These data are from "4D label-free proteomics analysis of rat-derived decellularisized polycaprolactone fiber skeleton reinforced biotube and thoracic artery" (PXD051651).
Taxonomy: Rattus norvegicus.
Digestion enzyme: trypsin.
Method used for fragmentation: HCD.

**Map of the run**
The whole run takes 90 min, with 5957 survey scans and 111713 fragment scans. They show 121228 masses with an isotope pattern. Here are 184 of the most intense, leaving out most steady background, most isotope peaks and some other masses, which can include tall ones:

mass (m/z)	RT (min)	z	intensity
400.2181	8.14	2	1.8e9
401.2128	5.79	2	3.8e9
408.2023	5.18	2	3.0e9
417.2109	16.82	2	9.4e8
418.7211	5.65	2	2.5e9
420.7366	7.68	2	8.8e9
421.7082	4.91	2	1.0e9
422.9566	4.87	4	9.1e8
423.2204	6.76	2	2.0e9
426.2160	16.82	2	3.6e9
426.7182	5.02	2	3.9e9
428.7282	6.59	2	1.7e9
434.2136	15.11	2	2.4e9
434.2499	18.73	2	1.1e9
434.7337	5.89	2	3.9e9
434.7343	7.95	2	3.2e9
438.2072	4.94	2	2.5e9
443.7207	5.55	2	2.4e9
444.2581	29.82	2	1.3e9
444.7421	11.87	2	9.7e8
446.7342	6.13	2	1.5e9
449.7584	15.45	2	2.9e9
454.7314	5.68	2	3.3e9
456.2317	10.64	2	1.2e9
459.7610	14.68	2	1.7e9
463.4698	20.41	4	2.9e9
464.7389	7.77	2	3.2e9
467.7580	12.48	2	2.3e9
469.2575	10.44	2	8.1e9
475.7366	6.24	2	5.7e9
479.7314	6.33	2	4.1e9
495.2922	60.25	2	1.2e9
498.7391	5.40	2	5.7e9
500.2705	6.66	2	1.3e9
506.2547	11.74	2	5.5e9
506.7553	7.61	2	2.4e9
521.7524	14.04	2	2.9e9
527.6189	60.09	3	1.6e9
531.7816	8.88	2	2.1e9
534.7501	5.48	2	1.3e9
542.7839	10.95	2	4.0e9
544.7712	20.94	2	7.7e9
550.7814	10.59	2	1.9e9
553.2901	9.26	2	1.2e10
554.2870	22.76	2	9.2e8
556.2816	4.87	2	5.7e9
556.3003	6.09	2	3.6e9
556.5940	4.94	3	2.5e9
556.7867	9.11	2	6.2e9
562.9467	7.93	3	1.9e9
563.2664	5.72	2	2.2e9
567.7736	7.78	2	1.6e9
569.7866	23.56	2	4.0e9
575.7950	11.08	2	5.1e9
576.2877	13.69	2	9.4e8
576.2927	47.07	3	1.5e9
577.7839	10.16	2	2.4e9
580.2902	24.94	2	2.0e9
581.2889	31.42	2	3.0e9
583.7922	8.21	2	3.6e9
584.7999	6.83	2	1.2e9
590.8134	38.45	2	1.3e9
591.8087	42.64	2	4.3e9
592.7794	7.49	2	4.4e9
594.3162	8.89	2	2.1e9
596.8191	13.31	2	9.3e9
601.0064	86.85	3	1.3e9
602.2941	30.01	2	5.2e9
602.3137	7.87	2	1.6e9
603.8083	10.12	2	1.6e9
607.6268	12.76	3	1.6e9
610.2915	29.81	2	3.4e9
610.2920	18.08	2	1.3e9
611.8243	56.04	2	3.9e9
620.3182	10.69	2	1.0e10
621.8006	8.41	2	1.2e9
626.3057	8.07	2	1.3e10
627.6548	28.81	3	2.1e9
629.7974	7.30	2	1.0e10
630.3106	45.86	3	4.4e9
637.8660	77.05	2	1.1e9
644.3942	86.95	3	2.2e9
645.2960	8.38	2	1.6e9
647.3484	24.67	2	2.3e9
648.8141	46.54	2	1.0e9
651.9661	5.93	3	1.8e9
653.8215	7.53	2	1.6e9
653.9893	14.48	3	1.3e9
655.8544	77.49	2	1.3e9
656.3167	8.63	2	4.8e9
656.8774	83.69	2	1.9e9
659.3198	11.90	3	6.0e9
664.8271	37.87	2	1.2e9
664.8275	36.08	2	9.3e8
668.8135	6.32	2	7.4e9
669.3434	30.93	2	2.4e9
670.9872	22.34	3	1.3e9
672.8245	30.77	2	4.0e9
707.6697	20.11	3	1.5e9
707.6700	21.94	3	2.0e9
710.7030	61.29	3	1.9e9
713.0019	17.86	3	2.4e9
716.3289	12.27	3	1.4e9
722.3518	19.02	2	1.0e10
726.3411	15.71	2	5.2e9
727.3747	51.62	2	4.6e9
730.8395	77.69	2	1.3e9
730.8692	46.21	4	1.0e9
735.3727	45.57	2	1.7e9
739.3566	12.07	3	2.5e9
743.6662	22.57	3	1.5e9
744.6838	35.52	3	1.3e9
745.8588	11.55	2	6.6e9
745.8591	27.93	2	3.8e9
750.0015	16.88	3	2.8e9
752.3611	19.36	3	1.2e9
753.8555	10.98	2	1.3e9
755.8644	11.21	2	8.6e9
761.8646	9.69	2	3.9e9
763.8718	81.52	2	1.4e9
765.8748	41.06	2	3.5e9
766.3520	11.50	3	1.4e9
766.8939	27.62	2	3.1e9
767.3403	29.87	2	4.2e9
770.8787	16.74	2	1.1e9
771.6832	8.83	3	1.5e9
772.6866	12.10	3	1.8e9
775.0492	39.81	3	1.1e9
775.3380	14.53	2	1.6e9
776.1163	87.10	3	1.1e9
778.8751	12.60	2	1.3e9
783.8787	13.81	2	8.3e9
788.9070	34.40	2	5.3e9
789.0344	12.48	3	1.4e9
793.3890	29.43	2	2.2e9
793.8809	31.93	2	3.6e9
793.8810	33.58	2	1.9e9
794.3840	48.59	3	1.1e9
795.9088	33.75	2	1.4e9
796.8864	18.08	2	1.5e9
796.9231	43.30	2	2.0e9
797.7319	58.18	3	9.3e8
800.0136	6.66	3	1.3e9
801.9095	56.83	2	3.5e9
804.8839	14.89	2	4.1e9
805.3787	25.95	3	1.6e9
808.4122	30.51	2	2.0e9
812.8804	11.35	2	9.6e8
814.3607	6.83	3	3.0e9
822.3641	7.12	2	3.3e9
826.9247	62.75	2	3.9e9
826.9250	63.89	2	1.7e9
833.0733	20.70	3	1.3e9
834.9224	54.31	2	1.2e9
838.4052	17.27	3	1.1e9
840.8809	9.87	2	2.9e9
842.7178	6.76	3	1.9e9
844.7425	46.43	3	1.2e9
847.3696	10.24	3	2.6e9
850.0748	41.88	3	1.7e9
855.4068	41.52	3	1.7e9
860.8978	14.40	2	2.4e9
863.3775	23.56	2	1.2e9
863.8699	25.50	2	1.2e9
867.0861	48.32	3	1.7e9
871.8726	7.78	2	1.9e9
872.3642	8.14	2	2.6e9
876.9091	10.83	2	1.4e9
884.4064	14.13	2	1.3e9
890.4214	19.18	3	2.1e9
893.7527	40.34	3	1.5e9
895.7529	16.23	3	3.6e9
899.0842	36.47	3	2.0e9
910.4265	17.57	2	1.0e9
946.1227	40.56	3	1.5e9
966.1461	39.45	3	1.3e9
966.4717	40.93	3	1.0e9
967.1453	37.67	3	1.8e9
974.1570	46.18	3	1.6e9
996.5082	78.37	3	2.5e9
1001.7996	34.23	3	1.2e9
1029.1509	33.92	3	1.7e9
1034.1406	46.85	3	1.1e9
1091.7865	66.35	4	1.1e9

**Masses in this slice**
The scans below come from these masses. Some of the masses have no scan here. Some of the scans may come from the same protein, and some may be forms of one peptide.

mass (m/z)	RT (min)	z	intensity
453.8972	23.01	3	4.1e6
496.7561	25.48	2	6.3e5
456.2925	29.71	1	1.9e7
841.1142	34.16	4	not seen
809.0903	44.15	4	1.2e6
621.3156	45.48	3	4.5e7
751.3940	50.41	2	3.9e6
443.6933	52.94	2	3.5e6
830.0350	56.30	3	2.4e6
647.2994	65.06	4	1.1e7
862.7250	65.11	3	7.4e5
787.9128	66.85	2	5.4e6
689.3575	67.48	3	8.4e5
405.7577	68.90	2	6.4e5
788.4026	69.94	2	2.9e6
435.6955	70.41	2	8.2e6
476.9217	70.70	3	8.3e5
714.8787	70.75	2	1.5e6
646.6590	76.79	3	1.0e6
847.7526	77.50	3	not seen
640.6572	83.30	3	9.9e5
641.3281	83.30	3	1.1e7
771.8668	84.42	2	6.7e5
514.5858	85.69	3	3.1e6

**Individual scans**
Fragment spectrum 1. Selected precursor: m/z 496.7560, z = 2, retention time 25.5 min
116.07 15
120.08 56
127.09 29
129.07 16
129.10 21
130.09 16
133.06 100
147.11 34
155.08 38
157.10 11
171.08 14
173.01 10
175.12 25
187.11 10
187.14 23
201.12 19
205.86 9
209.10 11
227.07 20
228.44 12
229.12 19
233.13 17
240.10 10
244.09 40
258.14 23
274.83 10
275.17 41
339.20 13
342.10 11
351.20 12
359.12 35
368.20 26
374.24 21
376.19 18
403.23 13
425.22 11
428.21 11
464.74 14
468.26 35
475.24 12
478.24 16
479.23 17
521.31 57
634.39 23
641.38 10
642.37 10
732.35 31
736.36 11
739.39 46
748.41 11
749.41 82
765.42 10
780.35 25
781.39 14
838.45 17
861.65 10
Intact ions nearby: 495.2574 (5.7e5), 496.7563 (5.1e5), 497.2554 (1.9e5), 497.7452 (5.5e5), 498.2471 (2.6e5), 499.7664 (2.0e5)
Best hit: DQDIFVQK
Confidence: 99%
Alternatives: none in contention
Protein: Biliverdin reductase A (Blvra, P46844)
Ion assignments: y1 147.11; y2 275.17; y3 374.24; y4 521.31; y5 634.39; y6 749.41; b2 244.09; b3 359.12; y1-H2O 129.10; y1-NH3 130.09; y2-NH3 258.14; b2-NH3 227.07; b3-NH3 342.10; internal DIF 376.19; imm F 120.08

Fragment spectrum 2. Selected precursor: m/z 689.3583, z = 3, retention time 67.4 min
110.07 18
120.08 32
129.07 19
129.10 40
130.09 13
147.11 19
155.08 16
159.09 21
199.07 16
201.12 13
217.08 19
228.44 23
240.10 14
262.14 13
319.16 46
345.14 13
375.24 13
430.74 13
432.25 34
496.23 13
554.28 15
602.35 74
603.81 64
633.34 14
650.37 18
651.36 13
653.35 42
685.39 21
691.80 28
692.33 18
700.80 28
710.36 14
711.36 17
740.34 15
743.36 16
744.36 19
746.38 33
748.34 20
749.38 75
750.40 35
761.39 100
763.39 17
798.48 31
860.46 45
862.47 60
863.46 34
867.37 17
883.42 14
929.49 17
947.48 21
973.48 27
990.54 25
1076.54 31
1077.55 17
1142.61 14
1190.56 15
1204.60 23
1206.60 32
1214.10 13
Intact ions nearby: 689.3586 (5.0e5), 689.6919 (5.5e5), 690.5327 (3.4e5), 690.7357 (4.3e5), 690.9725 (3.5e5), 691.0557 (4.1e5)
Best hit: KFVGGSGQVSEQIM(ox)GLLGDK
Confidence: 99%
Alternatives: none in contention
Protein: Amine oxidase [flavin-containing] A (Maoa, P21396)
Ion assignments: y1 147.11; y2 262.14; y3 319.16; y4 432.25; y6 602.35; y7 749.38; y8 862.47; y9 990.54; y11 1206.60; y11²⁺ 603.81; y12²⁺ 653.35; b3 375.24; b7 633.34; b8 761.39; b9 860.46; b9²⁺ 430.74; b11 1076.54; b12 1204.60; y1-H2O 129.10; y1-NH3 130.09; y7-CH4SO 685.39; y8-CH4SO 798.48; y9-NH3 973.48; y11-CH4SO 1142.61; b8-NH3 744.36; b10-H2O 929.49; internal SE-H2O 199.07; internal SE 217.08; internal SEQ 345.14; imm F 120.08

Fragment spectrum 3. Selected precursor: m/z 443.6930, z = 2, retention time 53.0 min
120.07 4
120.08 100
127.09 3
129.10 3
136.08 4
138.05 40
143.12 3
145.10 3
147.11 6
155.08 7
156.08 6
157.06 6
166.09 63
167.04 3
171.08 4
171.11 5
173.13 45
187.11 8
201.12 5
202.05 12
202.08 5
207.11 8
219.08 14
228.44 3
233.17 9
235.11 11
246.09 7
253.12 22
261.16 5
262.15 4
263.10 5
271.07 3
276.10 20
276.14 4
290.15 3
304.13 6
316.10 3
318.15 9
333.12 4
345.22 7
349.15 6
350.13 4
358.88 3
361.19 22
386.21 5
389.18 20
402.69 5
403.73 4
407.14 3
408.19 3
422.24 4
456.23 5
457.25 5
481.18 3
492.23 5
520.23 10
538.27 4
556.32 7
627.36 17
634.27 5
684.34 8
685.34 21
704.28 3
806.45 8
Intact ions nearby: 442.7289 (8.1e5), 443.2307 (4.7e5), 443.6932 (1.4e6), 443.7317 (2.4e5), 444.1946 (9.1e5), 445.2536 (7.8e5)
Best hit: AM(ox)GIMNSF
Confidence: 99%
Alternatives: none in contention
Protein: Histone H2B type 1 (Q00715)
Ion assignments: y1 166.09; y2 253.12; b2 219.08; b3 276.10; b4 389.18; b5 520.23; b6 634.27; y2-H2O 235.11; y3-H2O 349.15; y3-NH3 350.13; y4-NH3 481.18; b2-CH4SO 155.08; b5-CH4SO 456.23; b7-NH3 704.28; a4 361.19; a5 492.23; internal GI-CO 143.12; internal GI 171.11; internal MN 246.09; internal M(ox)GI 318.15; internal MNS 333.12; imm F 120.08

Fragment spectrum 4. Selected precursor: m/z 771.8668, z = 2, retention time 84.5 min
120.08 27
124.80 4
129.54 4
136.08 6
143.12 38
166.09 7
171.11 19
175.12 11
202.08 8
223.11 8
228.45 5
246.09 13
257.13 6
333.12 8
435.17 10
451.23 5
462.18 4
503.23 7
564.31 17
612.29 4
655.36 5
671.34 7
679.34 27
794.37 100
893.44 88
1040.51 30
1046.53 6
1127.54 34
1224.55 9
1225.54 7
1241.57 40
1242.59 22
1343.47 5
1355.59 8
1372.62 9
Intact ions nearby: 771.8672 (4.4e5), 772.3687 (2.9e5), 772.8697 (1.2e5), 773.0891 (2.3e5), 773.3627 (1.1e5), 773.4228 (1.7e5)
Best hit: GIMNSFVN(deam)DIFER
Confidence: 99%
Alternatives: none in contention
Protein: Histone H2B type 1 (Q00715)
Ion assignments: y1 175.12; y3 451.23; y4 564.31; y5 679.34; y6 794.37; y7 893.44; y8 1040.51; y9 1127.54; y11 1372.62; b2 171.11; b5 503.23; y10-NH3 1224.55; y10-H2O²⁺ 612.29; y11-NH3 1355.59; a2 143.12; internal NS 202.08; internal MN 246.09; internal MNS 333.12; imm F 120.08

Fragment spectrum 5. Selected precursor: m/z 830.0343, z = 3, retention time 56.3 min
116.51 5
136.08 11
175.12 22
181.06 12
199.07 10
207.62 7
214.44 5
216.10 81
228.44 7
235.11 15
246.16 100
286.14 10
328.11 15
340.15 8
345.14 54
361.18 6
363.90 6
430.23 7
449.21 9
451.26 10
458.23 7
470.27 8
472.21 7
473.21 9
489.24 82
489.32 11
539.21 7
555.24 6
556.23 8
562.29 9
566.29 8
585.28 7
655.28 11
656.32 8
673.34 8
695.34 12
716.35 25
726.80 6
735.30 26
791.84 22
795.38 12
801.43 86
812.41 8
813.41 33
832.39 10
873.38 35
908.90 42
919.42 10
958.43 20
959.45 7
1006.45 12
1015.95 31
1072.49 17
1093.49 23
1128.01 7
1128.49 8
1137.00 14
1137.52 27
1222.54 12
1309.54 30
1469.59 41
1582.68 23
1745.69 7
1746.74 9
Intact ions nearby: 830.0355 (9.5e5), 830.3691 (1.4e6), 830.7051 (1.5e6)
Best hit: SQEIDVAYIC(cam)SESSSHEDYIR
Confidence: 99%
Alternatives: none in contention
Protein: Biliverdin reductase A (Blvra, P46844)
Ion assignments: y1 175.12; y3 451.26; y4 566.29; y5 695.34; y6 832.39; y7 919.42; y8 1006.45; y9 1093.49; y10 1222.54; y11 1309.54; y11²⁺ 655.28; y12 1469.59; y12²⁺ 735.30; y13 1582.68; y13²⁺ 791.84; y14²⁺ 873.38; y15²⁺ 908.90; y16²⁺ 958.43; y17²⁺ 1015.95; y18²⁺ 1072.49; y19²⁺ 1137.00; b2 216.10; b3 345.14; b4 458.23; y12-NH3²⁺ 726.80; y19-H2O²⁺ 1128.01; y19-NH3²⁺ 1128.49; b2-NH3 199.07; b3-NH3 328.11; b5-H2O 555.24; b5-NH3 556.23; a4 430.23; internal AY 235.11; internal DVA 286.14; imm Y 136.08

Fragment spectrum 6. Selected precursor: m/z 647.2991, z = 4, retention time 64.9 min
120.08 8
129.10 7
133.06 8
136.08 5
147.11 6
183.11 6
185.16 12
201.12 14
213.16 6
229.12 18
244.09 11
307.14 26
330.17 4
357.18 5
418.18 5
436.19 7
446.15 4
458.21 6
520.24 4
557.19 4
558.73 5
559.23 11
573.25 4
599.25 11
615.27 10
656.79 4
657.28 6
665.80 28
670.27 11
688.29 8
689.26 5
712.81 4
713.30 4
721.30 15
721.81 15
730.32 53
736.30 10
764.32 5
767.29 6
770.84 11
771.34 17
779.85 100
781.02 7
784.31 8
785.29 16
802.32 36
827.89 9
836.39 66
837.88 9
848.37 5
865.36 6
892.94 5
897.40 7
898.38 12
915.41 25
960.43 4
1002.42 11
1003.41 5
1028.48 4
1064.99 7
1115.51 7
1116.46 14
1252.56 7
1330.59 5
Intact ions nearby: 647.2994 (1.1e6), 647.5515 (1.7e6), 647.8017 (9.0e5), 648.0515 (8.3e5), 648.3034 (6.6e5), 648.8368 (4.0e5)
Best hit: IDQTDDNIIVETLNHEHYEC(cam)K
Confidence: 99%
Alternatives: none in contention
Protein: Amine oxidase [flavin-containing] A (Maoa, P21396)
Ion assignments: y1 147.11; y2 307.14; y3 436.19; y4 599.25; y5 736.30; y6 865.36; y7 1002.42; y8 1116.46; y8²⁺ 558.73; y9²⁺ 615.27; y10 1330.59; y10²⁺ 665.80; y11²⁺ 730.32; y12²⁺ 779.85; y12³⁺ 520.24; y13²⁺ 836.39; y14²⁺ 892.94; y17²⁺ 1064.99; y18²⁺ 1115.51; b2 229.12; b3 357.18; b5 573.25; b6 688.29; b7 802.32; b8 915.41; b9 1028.48; y1-H2O 129.10; y3-H2O 418.18; y10-H2O²⁺ 656.79; y10-NH3²⁺ 657.28; y11-H2O²⁺ 721.30; y11-NH3²⁺ 721.81; y12-H2O²⁺ 770.84; y12-NH3²⁺ 771.34; y13-NH3²⁺ 827.89; b6-H2O 670.27; b7-H2O 784.31; b7-NH3 785.29; b8-H2O 897.40; b8-NH3 898.38; a2 201.12; internal IV-CO 185.16; internal IV 213.16; internal DQ 244.09; internal VET 330.17; internal TDDN 446.15; imm Y 136.08

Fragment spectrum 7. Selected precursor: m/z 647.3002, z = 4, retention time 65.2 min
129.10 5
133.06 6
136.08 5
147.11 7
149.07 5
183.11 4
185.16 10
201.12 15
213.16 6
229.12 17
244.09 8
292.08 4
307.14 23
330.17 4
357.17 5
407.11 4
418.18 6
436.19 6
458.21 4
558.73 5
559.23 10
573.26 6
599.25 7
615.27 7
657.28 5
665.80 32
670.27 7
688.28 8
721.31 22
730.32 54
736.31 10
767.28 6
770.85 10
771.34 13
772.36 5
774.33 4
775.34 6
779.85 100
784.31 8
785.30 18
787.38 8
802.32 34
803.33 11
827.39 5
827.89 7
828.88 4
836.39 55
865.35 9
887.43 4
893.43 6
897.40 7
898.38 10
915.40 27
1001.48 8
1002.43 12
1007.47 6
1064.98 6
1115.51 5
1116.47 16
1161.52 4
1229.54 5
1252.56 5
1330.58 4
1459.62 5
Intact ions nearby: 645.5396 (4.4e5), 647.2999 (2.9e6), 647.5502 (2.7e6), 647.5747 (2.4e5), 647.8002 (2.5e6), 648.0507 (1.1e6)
Same precursor as scan 6 and at about the same time. The peaks in common include that scan's y9²⁺, y10, y10²⁺, y11²⁺, y12²⁺, y13²⁺, y17²⁺ and y18²⁺.
Best hit: IDQTDDNIIVETLNHEHYEC(cam)K
Confidence: 99%
Alternatives: none in contention
Protein: Amine oxidase [flavin-containing] A (Maoa, P21396)
Ion assignments: y1 147.11; y2 307.14; y3 436.19; y4 599.25; y5 736.31; y6 865.35; y8 1116.47; y8²⁺ 558.73; y9 1229.54; y9²⁺ 615.27; y10 1330.58; y10²⁺ 665.80; y11 1459.62; y11²⁺ 730.32; y12²⁺ 779.85; y13²⁺ 836.39; y16²⁺ 1007.47; y17²⁺ 1064.98; y18²⁺ 1115.51; b2 229.12; b3 357.17; b5 573.26; b6 688.28; b7 802.32; b8 915.40; y1-H2O 129.10; y3-H2O 418.18; y10-NH3²⁺ 657.28; y11-H2O²⁺ 721.31; y12-H2O²⁺ 770.85; y12-NH3²⁺ 771.34; y13-H2O²⁺ 827.39; y13-NH3²⁺ 827.89; b6-H2O 670.27; b7-H2O 784.31; b7-NH3 785.30; b8-H2O 897.40; b8-NH3 898.38; a2 201.12; a7 774.33; internal IV-CO 185.16; internal IV 213.16; internal DQ 244.09; internal VET 330.17; imm Y 136.08

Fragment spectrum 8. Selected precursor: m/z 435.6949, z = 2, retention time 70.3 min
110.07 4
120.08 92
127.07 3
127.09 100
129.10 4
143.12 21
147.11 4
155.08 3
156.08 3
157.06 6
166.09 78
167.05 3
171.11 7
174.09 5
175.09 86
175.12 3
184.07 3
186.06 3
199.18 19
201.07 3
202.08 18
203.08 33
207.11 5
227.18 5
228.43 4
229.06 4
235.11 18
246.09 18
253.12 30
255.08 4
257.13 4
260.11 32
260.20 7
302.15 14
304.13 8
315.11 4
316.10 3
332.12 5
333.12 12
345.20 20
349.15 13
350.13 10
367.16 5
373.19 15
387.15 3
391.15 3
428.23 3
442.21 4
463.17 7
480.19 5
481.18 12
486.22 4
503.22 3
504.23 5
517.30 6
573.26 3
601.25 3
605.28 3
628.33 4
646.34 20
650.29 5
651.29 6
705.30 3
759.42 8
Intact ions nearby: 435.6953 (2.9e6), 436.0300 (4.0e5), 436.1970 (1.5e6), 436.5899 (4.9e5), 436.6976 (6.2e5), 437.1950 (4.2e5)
Compared with scan 3, this peptide measures about 16.00 Da lighter. Recurring here: that scan's y1 and y2. Shifted by that mass: scan 3's b2 to 203.08, b3 to 260.11, b4 to 373.19, b5 to 504.23.
Best hit: AMGIMNSF
Confidence: 99%
Alternatives: none in contention
Protein: Histone H2B type 1 (Q00715)
Ion assignments: y1 166.09; y2 253.12; y3 367.16; b2 203.08; b3 260.11; b4 373.19; b5 504.23; b7 705.30; y2-H2O 235.11; y3-H2O 349.15; y3-NH3 350.13; y4-H2O 480.19; y4-NH3 481.18; y6-H2O 650.29; b5-H2O 486.22; b6-NH3 601.25; a2 175.09; a4 345.20; internal GI-CO 143.12; internal GI 171.11; internal NS-CO 174.09; internal NS-H2O 184.07; internal NS 202.08; internal MN 246.09; internal MGI 302.15; internal MNS-H2O 315.11; internal MNS 333.12; imm F 120.08

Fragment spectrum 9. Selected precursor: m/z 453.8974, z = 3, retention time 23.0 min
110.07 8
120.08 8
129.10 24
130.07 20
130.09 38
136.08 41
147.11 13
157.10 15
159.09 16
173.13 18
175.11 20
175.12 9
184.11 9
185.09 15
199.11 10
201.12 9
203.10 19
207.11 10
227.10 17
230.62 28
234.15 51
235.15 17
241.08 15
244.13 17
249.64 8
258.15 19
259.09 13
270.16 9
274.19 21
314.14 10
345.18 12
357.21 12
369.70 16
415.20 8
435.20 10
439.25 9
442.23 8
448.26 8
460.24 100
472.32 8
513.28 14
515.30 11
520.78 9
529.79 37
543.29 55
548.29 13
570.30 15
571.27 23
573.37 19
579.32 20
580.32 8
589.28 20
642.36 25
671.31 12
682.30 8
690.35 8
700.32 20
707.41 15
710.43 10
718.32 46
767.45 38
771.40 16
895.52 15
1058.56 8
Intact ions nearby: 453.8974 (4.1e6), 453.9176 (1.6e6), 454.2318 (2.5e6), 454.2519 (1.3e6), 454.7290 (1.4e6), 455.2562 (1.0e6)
Best hit: KDIWVEEPESK
Confidence: 99%
Alternatives: none in contention
Protein: Amine oxidase [flavin-containing] A (Maoa, P21396)
Ion assignments: y1 147.11; y2 234.15; y4 460.24; y4²⁺ 230.62; y5 589.28; y6 718.32; b2 244.13; b3 357.21; b4 543.29; b5 642.36; b6 771.40; y1-H2O 129.10; y1-NH3 130.09; y3-H2O 345.18; y4-H2O 442.23; y5-H2O 571.27; y6-H2O 700.32; b2-NH3 227.10; a4 515.30; internal EE-H2O 241.08; internal EE 259.09; internal PES 314.14; internal DIW 415.20; imm W 159.09

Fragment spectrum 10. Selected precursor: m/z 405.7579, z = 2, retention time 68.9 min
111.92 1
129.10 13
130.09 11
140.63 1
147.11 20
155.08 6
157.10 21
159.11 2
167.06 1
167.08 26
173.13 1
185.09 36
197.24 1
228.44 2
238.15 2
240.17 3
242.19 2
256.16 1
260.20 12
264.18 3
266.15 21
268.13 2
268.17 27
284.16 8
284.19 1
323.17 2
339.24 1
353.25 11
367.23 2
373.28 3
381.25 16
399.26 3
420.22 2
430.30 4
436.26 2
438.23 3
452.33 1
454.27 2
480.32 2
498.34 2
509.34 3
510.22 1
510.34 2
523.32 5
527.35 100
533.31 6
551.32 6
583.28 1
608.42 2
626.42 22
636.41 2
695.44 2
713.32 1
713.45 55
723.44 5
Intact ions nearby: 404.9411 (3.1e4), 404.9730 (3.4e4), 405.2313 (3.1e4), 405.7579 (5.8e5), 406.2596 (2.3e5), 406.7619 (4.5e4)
Best hit: PSVPGLLK
Confidence: 99%
Alternatives: none in contention
Protein: Amine oxidase [flavin-containing] A (Maoa, P21396) (or a close relative)
Ion assignments: y1 147.11; y2 260.20; y3 373.28; y4 430.30; y5 527.35; y5²⁺ 264.18; y6 626.42; y7 713.45; b2 185.09; b3 284.16; b5 438.23; b6 551.32; y1-H2O 129.10; y1-NH3 130.09; y2-H2O 242.19; y7-H2O 695.44; b2-H2O 167.08; b3-H2O 266.15; b5-H2O 420.22; b6-H2O 533.31; a2 157.10; a3 256.16; a6 523.32; internal PG 155.08; internal PGL 268.17; internal GLL 284.19; internal VPGL 367.23; internal PGLL 381.25

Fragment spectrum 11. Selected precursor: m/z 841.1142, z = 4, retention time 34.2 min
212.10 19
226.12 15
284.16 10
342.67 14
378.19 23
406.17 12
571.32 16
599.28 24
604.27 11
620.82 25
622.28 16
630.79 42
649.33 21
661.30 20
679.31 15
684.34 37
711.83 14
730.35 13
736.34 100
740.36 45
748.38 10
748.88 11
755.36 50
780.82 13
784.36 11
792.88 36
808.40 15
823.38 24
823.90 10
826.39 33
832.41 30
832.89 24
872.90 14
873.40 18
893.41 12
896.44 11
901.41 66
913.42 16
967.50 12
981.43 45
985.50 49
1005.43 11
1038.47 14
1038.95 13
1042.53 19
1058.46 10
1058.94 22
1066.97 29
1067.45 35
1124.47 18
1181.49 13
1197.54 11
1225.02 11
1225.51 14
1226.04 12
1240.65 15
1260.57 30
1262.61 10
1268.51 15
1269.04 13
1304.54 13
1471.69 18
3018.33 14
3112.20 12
Best hit: TPGAAASGAAASSNDGNC(cam)GC(cam)LPNPGTFEEC(cam)HRK
Confidence: 90%
Alternatives: none in contention
Protein: Mitochondrial import receptor subunit TOM40 homolog (Tomm40, Q75Q40)
Ion assignments: y10 1260.57; y10²⁺ 630.79; y12 1471.69; y12²⁺ 736.34; y13²⁺ 792.88; y14²⁺ 872.90; y15²⁺ 901.41; y16²⁺ 981.43; y18²⁺ 1066.97; y19²⁺ 1124.47; y20²⁺ 1181.49; y21²⁺ 1225.02; y22²⁺ 1268.51; b9 684.34; b10 755.36; b11 826.39; b12 913.42; y10-NH3²⁺ 622.28; y11-NH3²⁺ 679.31; y13-NH3²⁺ 784.36; y18-NH3²⁺ 1058.46; b11-H2O 808.40; internal PN 212.10; internal PGA 226.12; y14²⁺ M+1 873.40

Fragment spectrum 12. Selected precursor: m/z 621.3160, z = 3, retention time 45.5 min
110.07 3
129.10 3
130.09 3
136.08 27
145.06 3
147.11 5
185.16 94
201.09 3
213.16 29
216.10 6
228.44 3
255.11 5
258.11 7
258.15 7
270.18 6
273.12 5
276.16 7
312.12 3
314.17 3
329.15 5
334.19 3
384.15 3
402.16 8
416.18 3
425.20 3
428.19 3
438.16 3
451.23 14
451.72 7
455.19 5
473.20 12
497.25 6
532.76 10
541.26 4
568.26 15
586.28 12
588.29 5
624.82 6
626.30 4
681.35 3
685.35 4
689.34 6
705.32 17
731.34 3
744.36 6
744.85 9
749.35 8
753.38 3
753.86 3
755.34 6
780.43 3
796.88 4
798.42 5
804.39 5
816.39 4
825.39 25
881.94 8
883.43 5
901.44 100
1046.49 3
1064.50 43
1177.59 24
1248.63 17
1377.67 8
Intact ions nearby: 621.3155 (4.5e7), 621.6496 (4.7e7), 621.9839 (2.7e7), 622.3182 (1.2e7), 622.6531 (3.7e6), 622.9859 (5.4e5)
Best hit: VLGSQEALYPVHYEEK
Confidence: 99%
Alternatives: none in contention
Protein: Amine oxidase [flavin-containing] A (Maoa, P21396)
Ion assignments: y1 147.11; y2 276.16; y4 568.26; y5 705.32; y6 804.39; y7 901.44; y7²⁺ 451.23; y8 1064.50; y8²⁺ 532.76; y9 1177.59; y10 1248.63; y10²⁺ 624.82; y11 1377.67; y11²⁺ 689.34; y13²⁺ 796.88; y14²⁺ 825.39; y15²⁺ 881.94; y15³⁺ 588.29; b2 213.16; b3 270.18; b7 685.35; y1-H2O 129.10; y1-NH3 130.09; y2-H2O 258.15; y7-H2O 883.43; y8-H2O 1046.49; y12-H2O²⁺ 744.36; y12-NH3²⁺ 744.85; y14-H2O²⁺ 816.39; b8-H2O 780.43; a2 185.16; internal GS 145.06; internal EA 201.09; internal SQ 216.10; internal GSQ-H2O 255.11; internal QE 258.11; internal GSQ 273.12; internal EAL 314.17; internal QEA 329.15; internal PVH 334.19; internal GSQE 402.16; internal SQEA 416.18; internal YPVH 497.25; internal PVHYE 626.30; internal PVHYEE 755.34; imm H 110.07; imm Y 136.08

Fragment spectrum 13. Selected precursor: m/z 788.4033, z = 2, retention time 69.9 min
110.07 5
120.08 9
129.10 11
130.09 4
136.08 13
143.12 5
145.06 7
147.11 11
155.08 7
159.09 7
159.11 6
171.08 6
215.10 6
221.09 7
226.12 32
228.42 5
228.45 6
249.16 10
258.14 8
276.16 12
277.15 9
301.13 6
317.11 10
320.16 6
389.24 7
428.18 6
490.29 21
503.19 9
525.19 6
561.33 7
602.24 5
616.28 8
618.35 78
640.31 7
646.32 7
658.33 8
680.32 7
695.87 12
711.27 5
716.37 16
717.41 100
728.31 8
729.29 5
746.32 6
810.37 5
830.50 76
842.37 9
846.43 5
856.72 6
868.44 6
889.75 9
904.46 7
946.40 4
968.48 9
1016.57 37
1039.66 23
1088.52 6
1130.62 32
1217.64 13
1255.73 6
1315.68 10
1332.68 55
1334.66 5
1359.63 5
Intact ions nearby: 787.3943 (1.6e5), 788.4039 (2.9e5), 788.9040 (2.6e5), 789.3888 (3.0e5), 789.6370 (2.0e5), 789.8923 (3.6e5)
Best hit: GSVN(deam)SNWIVGATLEK
Confidence: 99%
Alternatives: none in contention
Protein: Mitochondrial import receptor subunit TOM40 homolog (Tomm40, Q75Q40)
Ion assignments: y1 147.11; y2 276.16; y3 389.24; y4 490.29; y5 561.33; y6 618.35; y7 717.41; y8 830.50; y9 1016.57; y10 1130.62; y11 1217.64; y12 1332.68; y13²⁺ 716.37; b2 145.06; b7 746.32; y1-H2O 129.10; y1-NH3 130.09; y2-H2O 258.14; y12-NH3²⁺ 658.33; b3-H2O 226.12; b5-H2O 428.18; b7-H2O 728.31; b7-NH3 729.29; b8-NH3 842.37; internal VN(deam) 215.10; internal NW 301.13; internal N(deam)SN 317.11; internal N(deam)SNW 503.19; imm W 159.09

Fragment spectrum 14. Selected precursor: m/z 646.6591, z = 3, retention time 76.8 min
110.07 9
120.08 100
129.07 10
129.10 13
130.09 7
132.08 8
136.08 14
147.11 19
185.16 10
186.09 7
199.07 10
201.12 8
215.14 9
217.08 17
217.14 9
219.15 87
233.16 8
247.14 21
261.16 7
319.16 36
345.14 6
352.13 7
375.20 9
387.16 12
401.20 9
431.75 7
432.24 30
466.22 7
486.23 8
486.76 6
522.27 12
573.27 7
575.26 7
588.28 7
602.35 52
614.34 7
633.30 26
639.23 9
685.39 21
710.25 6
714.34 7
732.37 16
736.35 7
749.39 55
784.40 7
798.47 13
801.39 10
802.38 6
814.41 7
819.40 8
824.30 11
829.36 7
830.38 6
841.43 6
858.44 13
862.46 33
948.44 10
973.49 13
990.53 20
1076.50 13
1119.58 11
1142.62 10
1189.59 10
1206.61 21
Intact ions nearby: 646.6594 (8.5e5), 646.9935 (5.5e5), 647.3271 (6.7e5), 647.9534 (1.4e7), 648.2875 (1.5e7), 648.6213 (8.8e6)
Relative to scan 2, the neutral mass is about 128.10 Da lighter. Recurring here: scan 2's y1, y3, y4, y6, y7, y8, y9 and y11. Shifted by that mass: scan 2's b3 to 247.14 (b2 here), b8 to 633.30 (b7 here), b9 to 732.37 (b8 here), b11 to 948.44 (b10 here), b12 to 1076.50 (b11 here).
Best hit: FVGGSGQVSEQIM(ox)GLLGDK
Confidence: 99%
Alternatives: none in contention
Protein: Amine oxidase [flavin-containing] A (Maoa, P21396)
Ion assignments: y1 147.11; y3 319.16; y4 432.24; y6 602.35; y7 749.39; y7²⁺ 375.20; y8 862.46; y9 990.53; y10 1119.58; y11 1206.61; b2 247.14; b7 633.30; b8 732.37; b9 819.40; b10 948.44; b11 1076.50; b12 1189.59; y1-H2O 129.10; y1-NH3 130.09; y7-CH4SO 685.39; y8-CH4SO 798.47; y9-H2O²⁺ 486.76; b9-H2O 801.39; b9-NH3 802.38; a2 219.15; internal GQ 186.09; internal SE-H2O 199.07; internal SE 217.08; internal SEQ 345.14; imm F 120.08

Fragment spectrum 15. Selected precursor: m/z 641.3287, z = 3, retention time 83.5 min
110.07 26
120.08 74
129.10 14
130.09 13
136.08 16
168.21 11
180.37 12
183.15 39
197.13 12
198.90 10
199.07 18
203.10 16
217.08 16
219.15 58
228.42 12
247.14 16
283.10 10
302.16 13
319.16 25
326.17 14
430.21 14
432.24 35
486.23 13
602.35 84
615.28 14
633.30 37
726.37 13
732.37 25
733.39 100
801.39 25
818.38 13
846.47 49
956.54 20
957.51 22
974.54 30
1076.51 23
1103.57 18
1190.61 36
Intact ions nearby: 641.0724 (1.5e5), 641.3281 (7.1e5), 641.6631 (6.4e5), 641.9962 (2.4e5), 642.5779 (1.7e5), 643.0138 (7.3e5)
Against scan 14, this peptide measures about 15.99 Da lighter. The peaks in common include scan 14's b2, b7, b8, b11, y3, y4 and y6. Moved by the same mass: that scan's y7 to 733.39, y8 to 846.47, y9 to 974.54, y10 to 1103.57, y11 to 1190.61.
Best hit: FVGGSGQVSEQIMGLLGDK
Confidence: 99%
Alternatives: none in contention
Protein: Amine oxidase [flavin-containing] A (Maoa, P21396)
Ion assignments: y3 319.16; y4 432.24; y6 602.35; y7 733.39; y8 846.47; y9 974.54; y10 1103.57; y11 1190.61; b2 247.14; b7 633.30; b8 732.37; b11 1076.51; y1-H2O 129.10; y1-NH3 130.09; y9-NH3 957.51; b5-H2O 430.21; b7-H2O 615.28; b9-H2O 801.39; a2 219.15; internal SE-H2O 199.07; internal SE 217.08; imm F 120.08

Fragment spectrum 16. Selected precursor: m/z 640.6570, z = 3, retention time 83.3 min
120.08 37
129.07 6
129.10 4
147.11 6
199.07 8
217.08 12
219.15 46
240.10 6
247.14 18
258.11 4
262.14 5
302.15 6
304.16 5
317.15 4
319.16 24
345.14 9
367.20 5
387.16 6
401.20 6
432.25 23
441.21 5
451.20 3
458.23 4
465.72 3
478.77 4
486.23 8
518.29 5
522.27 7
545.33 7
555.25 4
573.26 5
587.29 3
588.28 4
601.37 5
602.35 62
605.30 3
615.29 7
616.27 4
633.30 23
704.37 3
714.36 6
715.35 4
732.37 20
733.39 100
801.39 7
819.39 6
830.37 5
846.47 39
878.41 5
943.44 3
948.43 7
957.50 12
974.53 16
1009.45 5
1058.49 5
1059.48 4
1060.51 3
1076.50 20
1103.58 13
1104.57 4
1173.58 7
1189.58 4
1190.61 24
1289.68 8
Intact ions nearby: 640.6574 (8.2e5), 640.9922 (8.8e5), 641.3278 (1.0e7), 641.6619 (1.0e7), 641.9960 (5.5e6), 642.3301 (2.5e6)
Best hit: no confident match

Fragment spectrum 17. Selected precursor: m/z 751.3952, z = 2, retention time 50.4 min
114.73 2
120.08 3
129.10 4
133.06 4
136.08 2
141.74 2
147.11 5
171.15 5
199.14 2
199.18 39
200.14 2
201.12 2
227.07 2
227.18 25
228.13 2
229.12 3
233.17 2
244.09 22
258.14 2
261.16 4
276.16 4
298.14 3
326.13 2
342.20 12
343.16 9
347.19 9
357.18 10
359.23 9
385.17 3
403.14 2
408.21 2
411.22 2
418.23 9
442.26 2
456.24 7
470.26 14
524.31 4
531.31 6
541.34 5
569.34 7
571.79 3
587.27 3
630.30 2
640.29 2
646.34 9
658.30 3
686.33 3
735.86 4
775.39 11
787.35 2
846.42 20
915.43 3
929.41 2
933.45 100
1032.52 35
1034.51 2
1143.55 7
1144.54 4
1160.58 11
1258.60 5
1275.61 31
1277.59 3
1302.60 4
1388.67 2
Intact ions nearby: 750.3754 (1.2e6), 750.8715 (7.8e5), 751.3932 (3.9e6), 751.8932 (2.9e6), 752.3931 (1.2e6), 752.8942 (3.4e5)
Best hit: LLDQVSAEDLAAEK
Confidence: 90%
Alternatives: none in contention
Protein: Biliverdin reductase A (Blvra, P46844)
Ion assignments: y1 147.11; y2 276.16; y3 347.19; y4 418.23; y5 531.31; y6 646.34; y7 775.39; y8 846.42; y9 933.45; y10 1032.52; y11 1160.58; y12 1275.61; b2 227.18; b3 342.20; b4 470.26; y1-H2O 129.10; y2-H2O 258.14; y11-NH3 1143.55; y11-H2O²⁺ 571.79; y13-NH3²⁺ 686.33; a2 199.18; internal QV-CO 200.14; internal LD-CO 201.12; internal QV 228.13; internal LD 229.12; internal DQ 244.09; internal DQV 343.16; internal LDQ 357.18; internal SAED 403.14; internal LDQV 456.24

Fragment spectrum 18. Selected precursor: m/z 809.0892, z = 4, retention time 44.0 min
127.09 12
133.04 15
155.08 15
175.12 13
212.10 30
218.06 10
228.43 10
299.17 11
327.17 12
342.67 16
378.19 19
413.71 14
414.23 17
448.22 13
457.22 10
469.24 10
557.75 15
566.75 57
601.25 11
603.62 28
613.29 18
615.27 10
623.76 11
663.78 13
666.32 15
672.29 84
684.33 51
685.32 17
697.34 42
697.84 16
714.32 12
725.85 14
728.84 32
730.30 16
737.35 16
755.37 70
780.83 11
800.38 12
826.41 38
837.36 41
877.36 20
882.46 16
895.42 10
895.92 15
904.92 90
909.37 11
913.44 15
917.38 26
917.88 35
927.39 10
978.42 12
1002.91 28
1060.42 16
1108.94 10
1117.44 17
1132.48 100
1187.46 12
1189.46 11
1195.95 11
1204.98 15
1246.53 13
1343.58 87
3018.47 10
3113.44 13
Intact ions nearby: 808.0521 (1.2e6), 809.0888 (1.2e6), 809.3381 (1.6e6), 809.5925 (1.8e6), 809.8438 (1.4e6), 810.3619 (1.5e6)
Best hit: PTGAAASGAAASSNDGNC(cam)GC(cam)LPNPGTFEEC(cam)HR
Confidence: 40%
Alternatives: TPGAAASGAAASSNDGNC(cam)GC(cam)LPNPGTFEEC(cam)HR (35%)
The order of two neighbouring residues is in doubt.
Ion assignments under the best match: y1 175.12; y4 601.25; y5 730.30; y6 877.36; y7 978.42; y9 1132.48; y9²⁺ 566.75; y10 1246.53; y10²⁺ 623.76; y11 1343.58; y11²⁺ 672.29; y12²⁺ 728.84; y14²⁺ 837.36; y15²⁺ 917.38; y17²⁺ 1002.91; y18²⁺ 1060.42; y19²⁺ 1117.44; b4 327.17; b6 469.24; b8 613.29; b9 684.33; b10 755.37; b11 826.41; b12 913.44; y9-H2O²⁺ 557.75; y11-NH3²⁺ 663.78; y19-NH3²⁺ 1108.94; y21-NH3²⁺ 1195.95; b9-H2O 666.32; b12-H2O 895.42; a4 299.17; internal PG-CO 127.09; internal PG 155.08; internal PN 212.10; internal C(cam)G 218.06; imm C(cam) 133.04; y15²⁺ M+1 917.88

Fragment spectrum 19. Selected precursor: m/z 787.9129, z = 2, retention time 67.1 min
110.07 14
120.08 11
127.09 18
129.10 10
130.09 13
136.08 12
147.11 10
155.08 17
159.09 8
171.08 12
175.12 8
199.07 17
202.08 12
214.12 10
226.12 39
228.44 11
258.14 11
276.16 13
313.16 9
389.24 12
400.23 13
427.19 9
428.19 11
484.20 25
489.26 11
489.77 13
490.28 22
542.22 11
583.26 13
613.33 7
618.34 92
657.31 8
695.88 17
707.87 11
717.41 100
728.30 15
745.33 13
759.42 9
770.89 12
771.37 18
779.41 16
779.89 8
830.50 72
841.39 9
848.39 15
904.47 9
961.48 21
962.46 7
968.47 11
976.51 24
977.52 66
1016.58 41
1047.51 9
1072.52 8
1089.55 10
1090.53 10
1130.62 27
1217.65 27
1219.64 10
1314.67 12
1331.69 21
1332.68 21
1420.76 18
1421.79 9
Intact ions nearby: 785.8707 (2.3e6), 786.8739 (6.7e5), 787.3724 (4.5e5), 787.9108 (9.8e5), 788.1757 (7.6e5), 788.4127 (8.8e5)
Relative to scan 13, the neutral mass is about 0.98 Da lighter. Shared peaks include scan 13's y3, y4, y6, y7, y8, y9, y10 and y11. Moved by the same mass: that scan's b7 to 745.33, y12 to 1331.69.
Best hit: GSVNSNWIVGATLEK
Confidence: 99%
Alternatives: none in contention
Protein: Mitochondrial import receptor subunit TOM40 homolog (Tomm40, Q75Q40)
Ion assignments: y1 147.11; y2 276.16; y3 389.24; y4 490.28; y6 618.34; y7 717.41; y8 830.50; y9 1016.58; y10 1130.62; y11 1217.65; y12 1331.69; b7 745.33; y1-H2O 129.10; y1-NH3 130.09; y2-H2O 258.14; y12-NH3 1314.67; b3-H2O 226.12; b5-H2O 427.19; b6-NH3 542.22; b7-NH3 728.30; b8-NH3 841.39; precursor-NH3²⁺ 779.41; internal NS 202.08; internal VN 214.12; imm W 159.09

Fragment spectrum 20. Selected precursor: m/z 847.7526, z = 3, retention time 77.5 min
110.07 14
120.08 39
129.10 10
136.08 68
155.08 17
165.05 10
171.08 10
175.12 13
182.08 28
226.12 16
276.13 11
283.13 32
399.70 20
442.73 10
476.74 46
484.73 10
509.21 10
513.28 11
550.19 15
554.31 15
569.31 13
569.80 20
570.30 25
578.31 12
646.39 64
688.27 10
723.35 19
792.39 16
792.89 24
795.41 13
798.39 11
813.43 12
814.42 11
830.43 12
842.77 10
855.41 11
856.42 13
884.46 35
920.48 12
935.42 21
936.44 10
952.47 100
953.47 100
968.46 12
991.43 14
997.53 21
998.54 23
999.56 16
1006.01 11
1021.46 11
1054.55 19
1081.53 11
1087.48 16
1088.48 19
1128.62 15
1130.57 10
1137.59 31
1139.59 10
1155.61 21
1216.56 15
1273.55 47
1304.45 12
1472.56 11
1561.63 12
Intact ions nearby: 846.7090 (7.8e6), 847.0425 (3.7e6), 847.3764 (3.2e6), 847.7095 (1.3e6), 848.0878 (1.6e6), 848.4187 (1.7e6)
Best hit: FQVTHTVALGTIGESNYHFGVTY
Confidence: 99%
Alternatives: none in contention
Protein: Mitochondrial import receptor subunit TOM40 homolog (Tomm40, Q75Q40)
Ion assignments: y1 182.08; y2 283.13; y6 723.35; y9 1087.48; y11 1273.55; b2 276.13; b7 813.43; b8 884.46; b8²⁺ 442.73; b9 997.53; b10 1054.55; b11 1155.61; b11²⁺ 578.31; b7-H2O 795.41; b11-H2O 1137.59; b11-H2O²⁺ 569.31; b11-NH3²⁺ 569.80; imm H 110.07; imm F 120.08; imm Y 136.08; b9 M+1 998.54; y9 M+1 1088.48

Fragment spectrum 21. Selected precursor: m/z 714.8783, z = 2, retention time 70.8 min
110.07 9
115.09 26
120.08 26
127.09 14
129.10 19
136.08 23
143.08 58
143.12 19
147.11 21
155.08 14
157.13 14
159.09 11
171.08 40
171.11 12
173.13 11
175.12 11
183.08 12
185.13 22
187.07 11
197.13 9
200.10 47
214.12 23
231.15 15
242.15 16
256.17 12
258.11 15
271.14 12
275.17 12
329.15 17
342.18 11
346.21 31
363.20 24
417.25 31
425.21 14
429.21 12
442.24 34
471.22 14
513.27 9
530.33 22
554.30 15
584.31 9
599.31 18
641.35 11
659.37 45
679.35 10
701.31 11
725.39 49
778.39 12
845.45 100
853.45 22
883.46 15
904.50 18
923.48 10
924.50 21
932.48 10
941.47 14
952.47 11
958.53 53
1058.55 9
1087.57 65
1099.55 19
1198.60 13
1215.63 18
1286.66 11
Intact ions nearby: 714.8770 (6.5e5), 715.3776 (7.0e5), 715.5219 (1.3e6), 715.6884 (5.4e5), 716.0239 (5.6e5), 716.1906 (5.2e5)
Best hit: AAAQELWELAAQK
Confidence: 99%
Alternatives: none in contention
Protein: Biliverdin reductase A (Blvra, P46844)
Ion assignments: y1 147.11; y2 275.17; y3 346.21; y4 417.25; y5 530.33; y6 659.37; y7 845.45; y8 958.53; y9 1087.57; y10 1215.63; y11 1286.66; y12²⁺ 679.35; b2 143.08; b3 214.12; b4 342.18; b5 471.22; b6 584.31; y1-H2O 129.10; y10-NH3 1198.60; y10-H2O²⁺ 599.31; a2 115.09; internal LA-CO 157.13; internal LA 185.13; internal AQ 200.10; internal LAA 256.17; internal QE 258.11; internal AAQ 271.14; internal AQE 329.15; internal ELW 429.21; imm W 159.09

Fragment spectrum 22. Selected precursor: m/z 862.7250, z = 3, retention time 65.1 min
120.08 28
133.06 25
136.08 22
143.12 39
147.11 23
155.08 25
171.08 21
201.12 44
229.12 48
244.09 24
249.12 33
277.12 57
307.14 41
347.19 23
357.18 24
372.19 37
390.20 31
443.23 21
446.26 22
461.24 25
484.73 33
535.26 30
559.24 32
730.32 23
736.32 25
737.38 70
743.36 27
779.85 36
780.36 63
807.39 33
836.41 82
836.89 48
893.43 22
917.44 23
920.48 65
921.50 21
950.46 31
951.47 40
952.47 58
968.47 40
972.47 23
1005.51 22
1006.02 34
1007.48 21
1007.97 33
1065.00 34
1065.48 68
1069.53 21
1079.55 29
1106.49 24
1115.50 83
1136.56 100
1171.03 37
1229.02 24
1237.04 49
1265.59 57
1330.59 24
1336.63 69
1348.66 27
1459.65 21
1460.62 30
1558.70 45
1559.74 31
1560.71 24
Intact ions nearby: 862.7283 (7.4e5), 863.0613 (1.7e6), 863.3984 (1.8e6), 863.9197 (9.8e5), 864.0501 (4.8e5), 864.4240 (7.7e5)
The same neutral mass as scan 6, at another charge and at about the same time. The peaks in common include scan 6's b3, y1, y2, y10, y11²⁺, y12²⁺, y17²⁺ and y18²⁺.
Best hit: IDQTDDNIIVETLNHEHYEC(cam)K
Confidence: 90%
Alternatives: none in contention
Protein: Amine oxidase [flavin-containing] A (Maoa, P21396)
Ion assignments: y1 147.11; y2 307.14; y5 736.32; y10 1330.59; y11 1459.65; y11²⁺ 730.32; y12 1558.70; y12²⁺ 779.85; y16²⁺ 1007.48; y17²⁺ 1065.00; y18²⁺ 1115.50; y20²⁺ 1237.04; b2 229.12; b3 357.18; y18-H2O²⁺ 1106.49; y19-NH3²⁺ 1171.03; b16-NH3²⁺ 917.44; a2 201.12; imm Y 136.08; y16²⁺ M+1 1007.97

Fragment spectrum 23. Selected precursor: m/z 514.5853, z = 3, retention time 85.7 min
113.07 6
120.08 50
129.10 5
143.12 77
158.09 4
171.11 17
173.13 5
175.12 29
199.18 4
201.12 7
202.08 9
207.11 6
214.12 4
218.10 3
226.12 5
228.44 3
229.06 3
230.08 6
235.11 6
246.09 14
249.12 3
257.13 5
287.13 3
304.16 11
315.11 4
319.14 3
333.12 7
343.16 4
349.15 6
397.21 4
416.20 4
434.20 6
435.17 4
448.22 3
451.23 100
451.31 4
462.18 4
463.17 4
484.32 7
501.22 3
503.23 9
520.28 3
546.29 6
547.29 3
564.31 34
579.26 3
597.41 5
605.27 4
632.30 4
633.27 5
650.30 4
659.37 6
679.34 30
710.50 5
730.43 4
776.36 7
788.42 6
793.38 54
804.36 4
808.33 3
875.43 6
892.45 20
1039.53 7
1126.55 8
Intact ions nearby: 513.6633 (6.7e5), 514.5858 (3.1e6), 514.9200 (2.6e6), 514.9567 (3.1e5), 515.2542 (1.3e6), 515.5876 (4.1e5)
Against scan 4, this peptide measures about 0.98 Da lighter. Recurring here: scan 4's b2, b5, y1, y3, y4 and y5. Shifted by that mass: that scan's y6 to 793.38, y7 to 892.45, y8 to 1039.53, y9 to 1126.55.
Best hit: GIMNSFVNDIFER
Confidence: 99%
Alternatives: none in contention
Protein: Histone H2B type 1 (Q00715)
Ion assignments: y1 175.12; y2 304.16; y3 451.23; y3²⁺ 226.12; y4 564.31; y5 679.34; y6 793.38; y7 892.45; y8 1039.53; y9 1126.55; b2 171.11; b4 416.20; b5 503.23; b6 650.30; y1-NH3 158.09; y2-NH3 287.13; y4-NH3 547.29; y6-NH3 776.36; y7-NH3 875.43; b6-NH3 633.27; a2 143.12; internal NS 202.08; internal SF-CO 207.11; internal VN 214.12; internal MN-CO 218.10; internal ND 230.08; internal SF 235.11; internal MN 246.09; internal MNS-H2O 315.11; internal MNS 333.12; internal NDI 343.16; internal NSF 349.15; internal NSFV 448.22; imm F 120.08

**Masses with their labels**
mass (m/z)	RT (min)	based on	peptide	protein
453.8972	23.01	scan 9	KDIWVEEPESK	Maoa
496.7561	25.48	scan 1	DQDIFVQK	Blvra
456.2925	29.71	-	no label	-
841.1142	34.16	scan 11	TPGAAASGAAASSNDGNC(cam)GC(cam)LPNPGTFEEC(cam)HRK	Tomm40
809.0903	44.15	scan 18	PTGAAASGAAASSNDGNC(cam)GC(cam)LPNPGTFEEC(cam)HR (only a guess)	-
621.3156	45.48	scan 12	VLGSQEALYPVHYEEK	Maoa
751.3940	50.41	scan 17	LLDQVSAEDLAAEK	Blvra
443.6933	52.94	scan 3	AM(ox)GIMNSF	Histone H2B type 1 (Q00715)
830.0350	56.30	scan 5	SQEIDVAYIC(cam)SESSSHEDYIR	Blvra
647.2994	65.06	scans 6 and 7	IDQTDDNIIVETLNHEHYEC(cam)K	Maoa
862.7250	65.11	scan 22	IDQTDDNIIVETLNHEHYEC(cam)K	Maoa
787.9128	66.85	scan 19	GSVNSNWIVGATLEK	Tomm40
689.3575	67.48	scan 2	KFVGGSGQVSEQIM(ox)GLLGDK	Maoa
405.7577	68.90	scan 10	PSVPGLLK	Maoa (or a close relative)
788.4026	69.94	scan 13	GSVN(deam)SNWIVGATLEK	Tomm40
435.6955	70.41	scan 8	AMGIMNSF	Histone H2B type 1 (Q00715)
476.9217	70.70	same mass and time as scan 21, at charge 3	AAAQELWELAAQK	Blvra
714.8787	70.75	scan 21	AAAQELWELAAQK	Blvra
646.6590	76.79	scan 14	FVGGSGQVSEQIM(ox)GLLGDK	Maoa
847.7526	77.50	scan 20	FQVTHTVALGTIGESNYHFGVTY	Tomm40
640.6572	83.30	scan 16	no label	-
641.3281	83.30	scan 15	FVGGSGQVSEQIMGLLGDK	Maoa
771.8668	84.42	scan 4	GIMNSFVN(deam)DIFER	Histone H2B type 1 (Q00715)
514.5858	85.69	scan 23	GIMNSFVNDIFER	Histone H2B type 1 (Q00715)

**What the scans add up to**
- Scans 1, 5, 17 and 21: 4 peptides of Biliverdin reductase A (Blvra, P46844). These scans cover residues 64-84, 104-116 and 253-274 of its 295 residues.
- Scans 2, 6, 7, 9, 10, 12, 14, 15 and 22: 6 peptides of Amine oxidase [flavin-containing] A (Maoa, P21396). These scans cover residues 218-237, 247-267, 380-395, 469-479 and 496-503 of its 526 residues. 1 of the peptides could also come from a close relative.
- Scans 3, 4, 8 and 23: 2 peptides of Histone H2B type 1 (Q00715). These scans cover residues 59-73 of its 125 residues.
- Scans 11, 13, 19 and 20: 3 peptides of Mitochondrial import receptor subunit TOM40 homolog (Tomm40, Q75Q40). These scans cover residues 57-89, 113-135 and 316-330 of its 361 residues.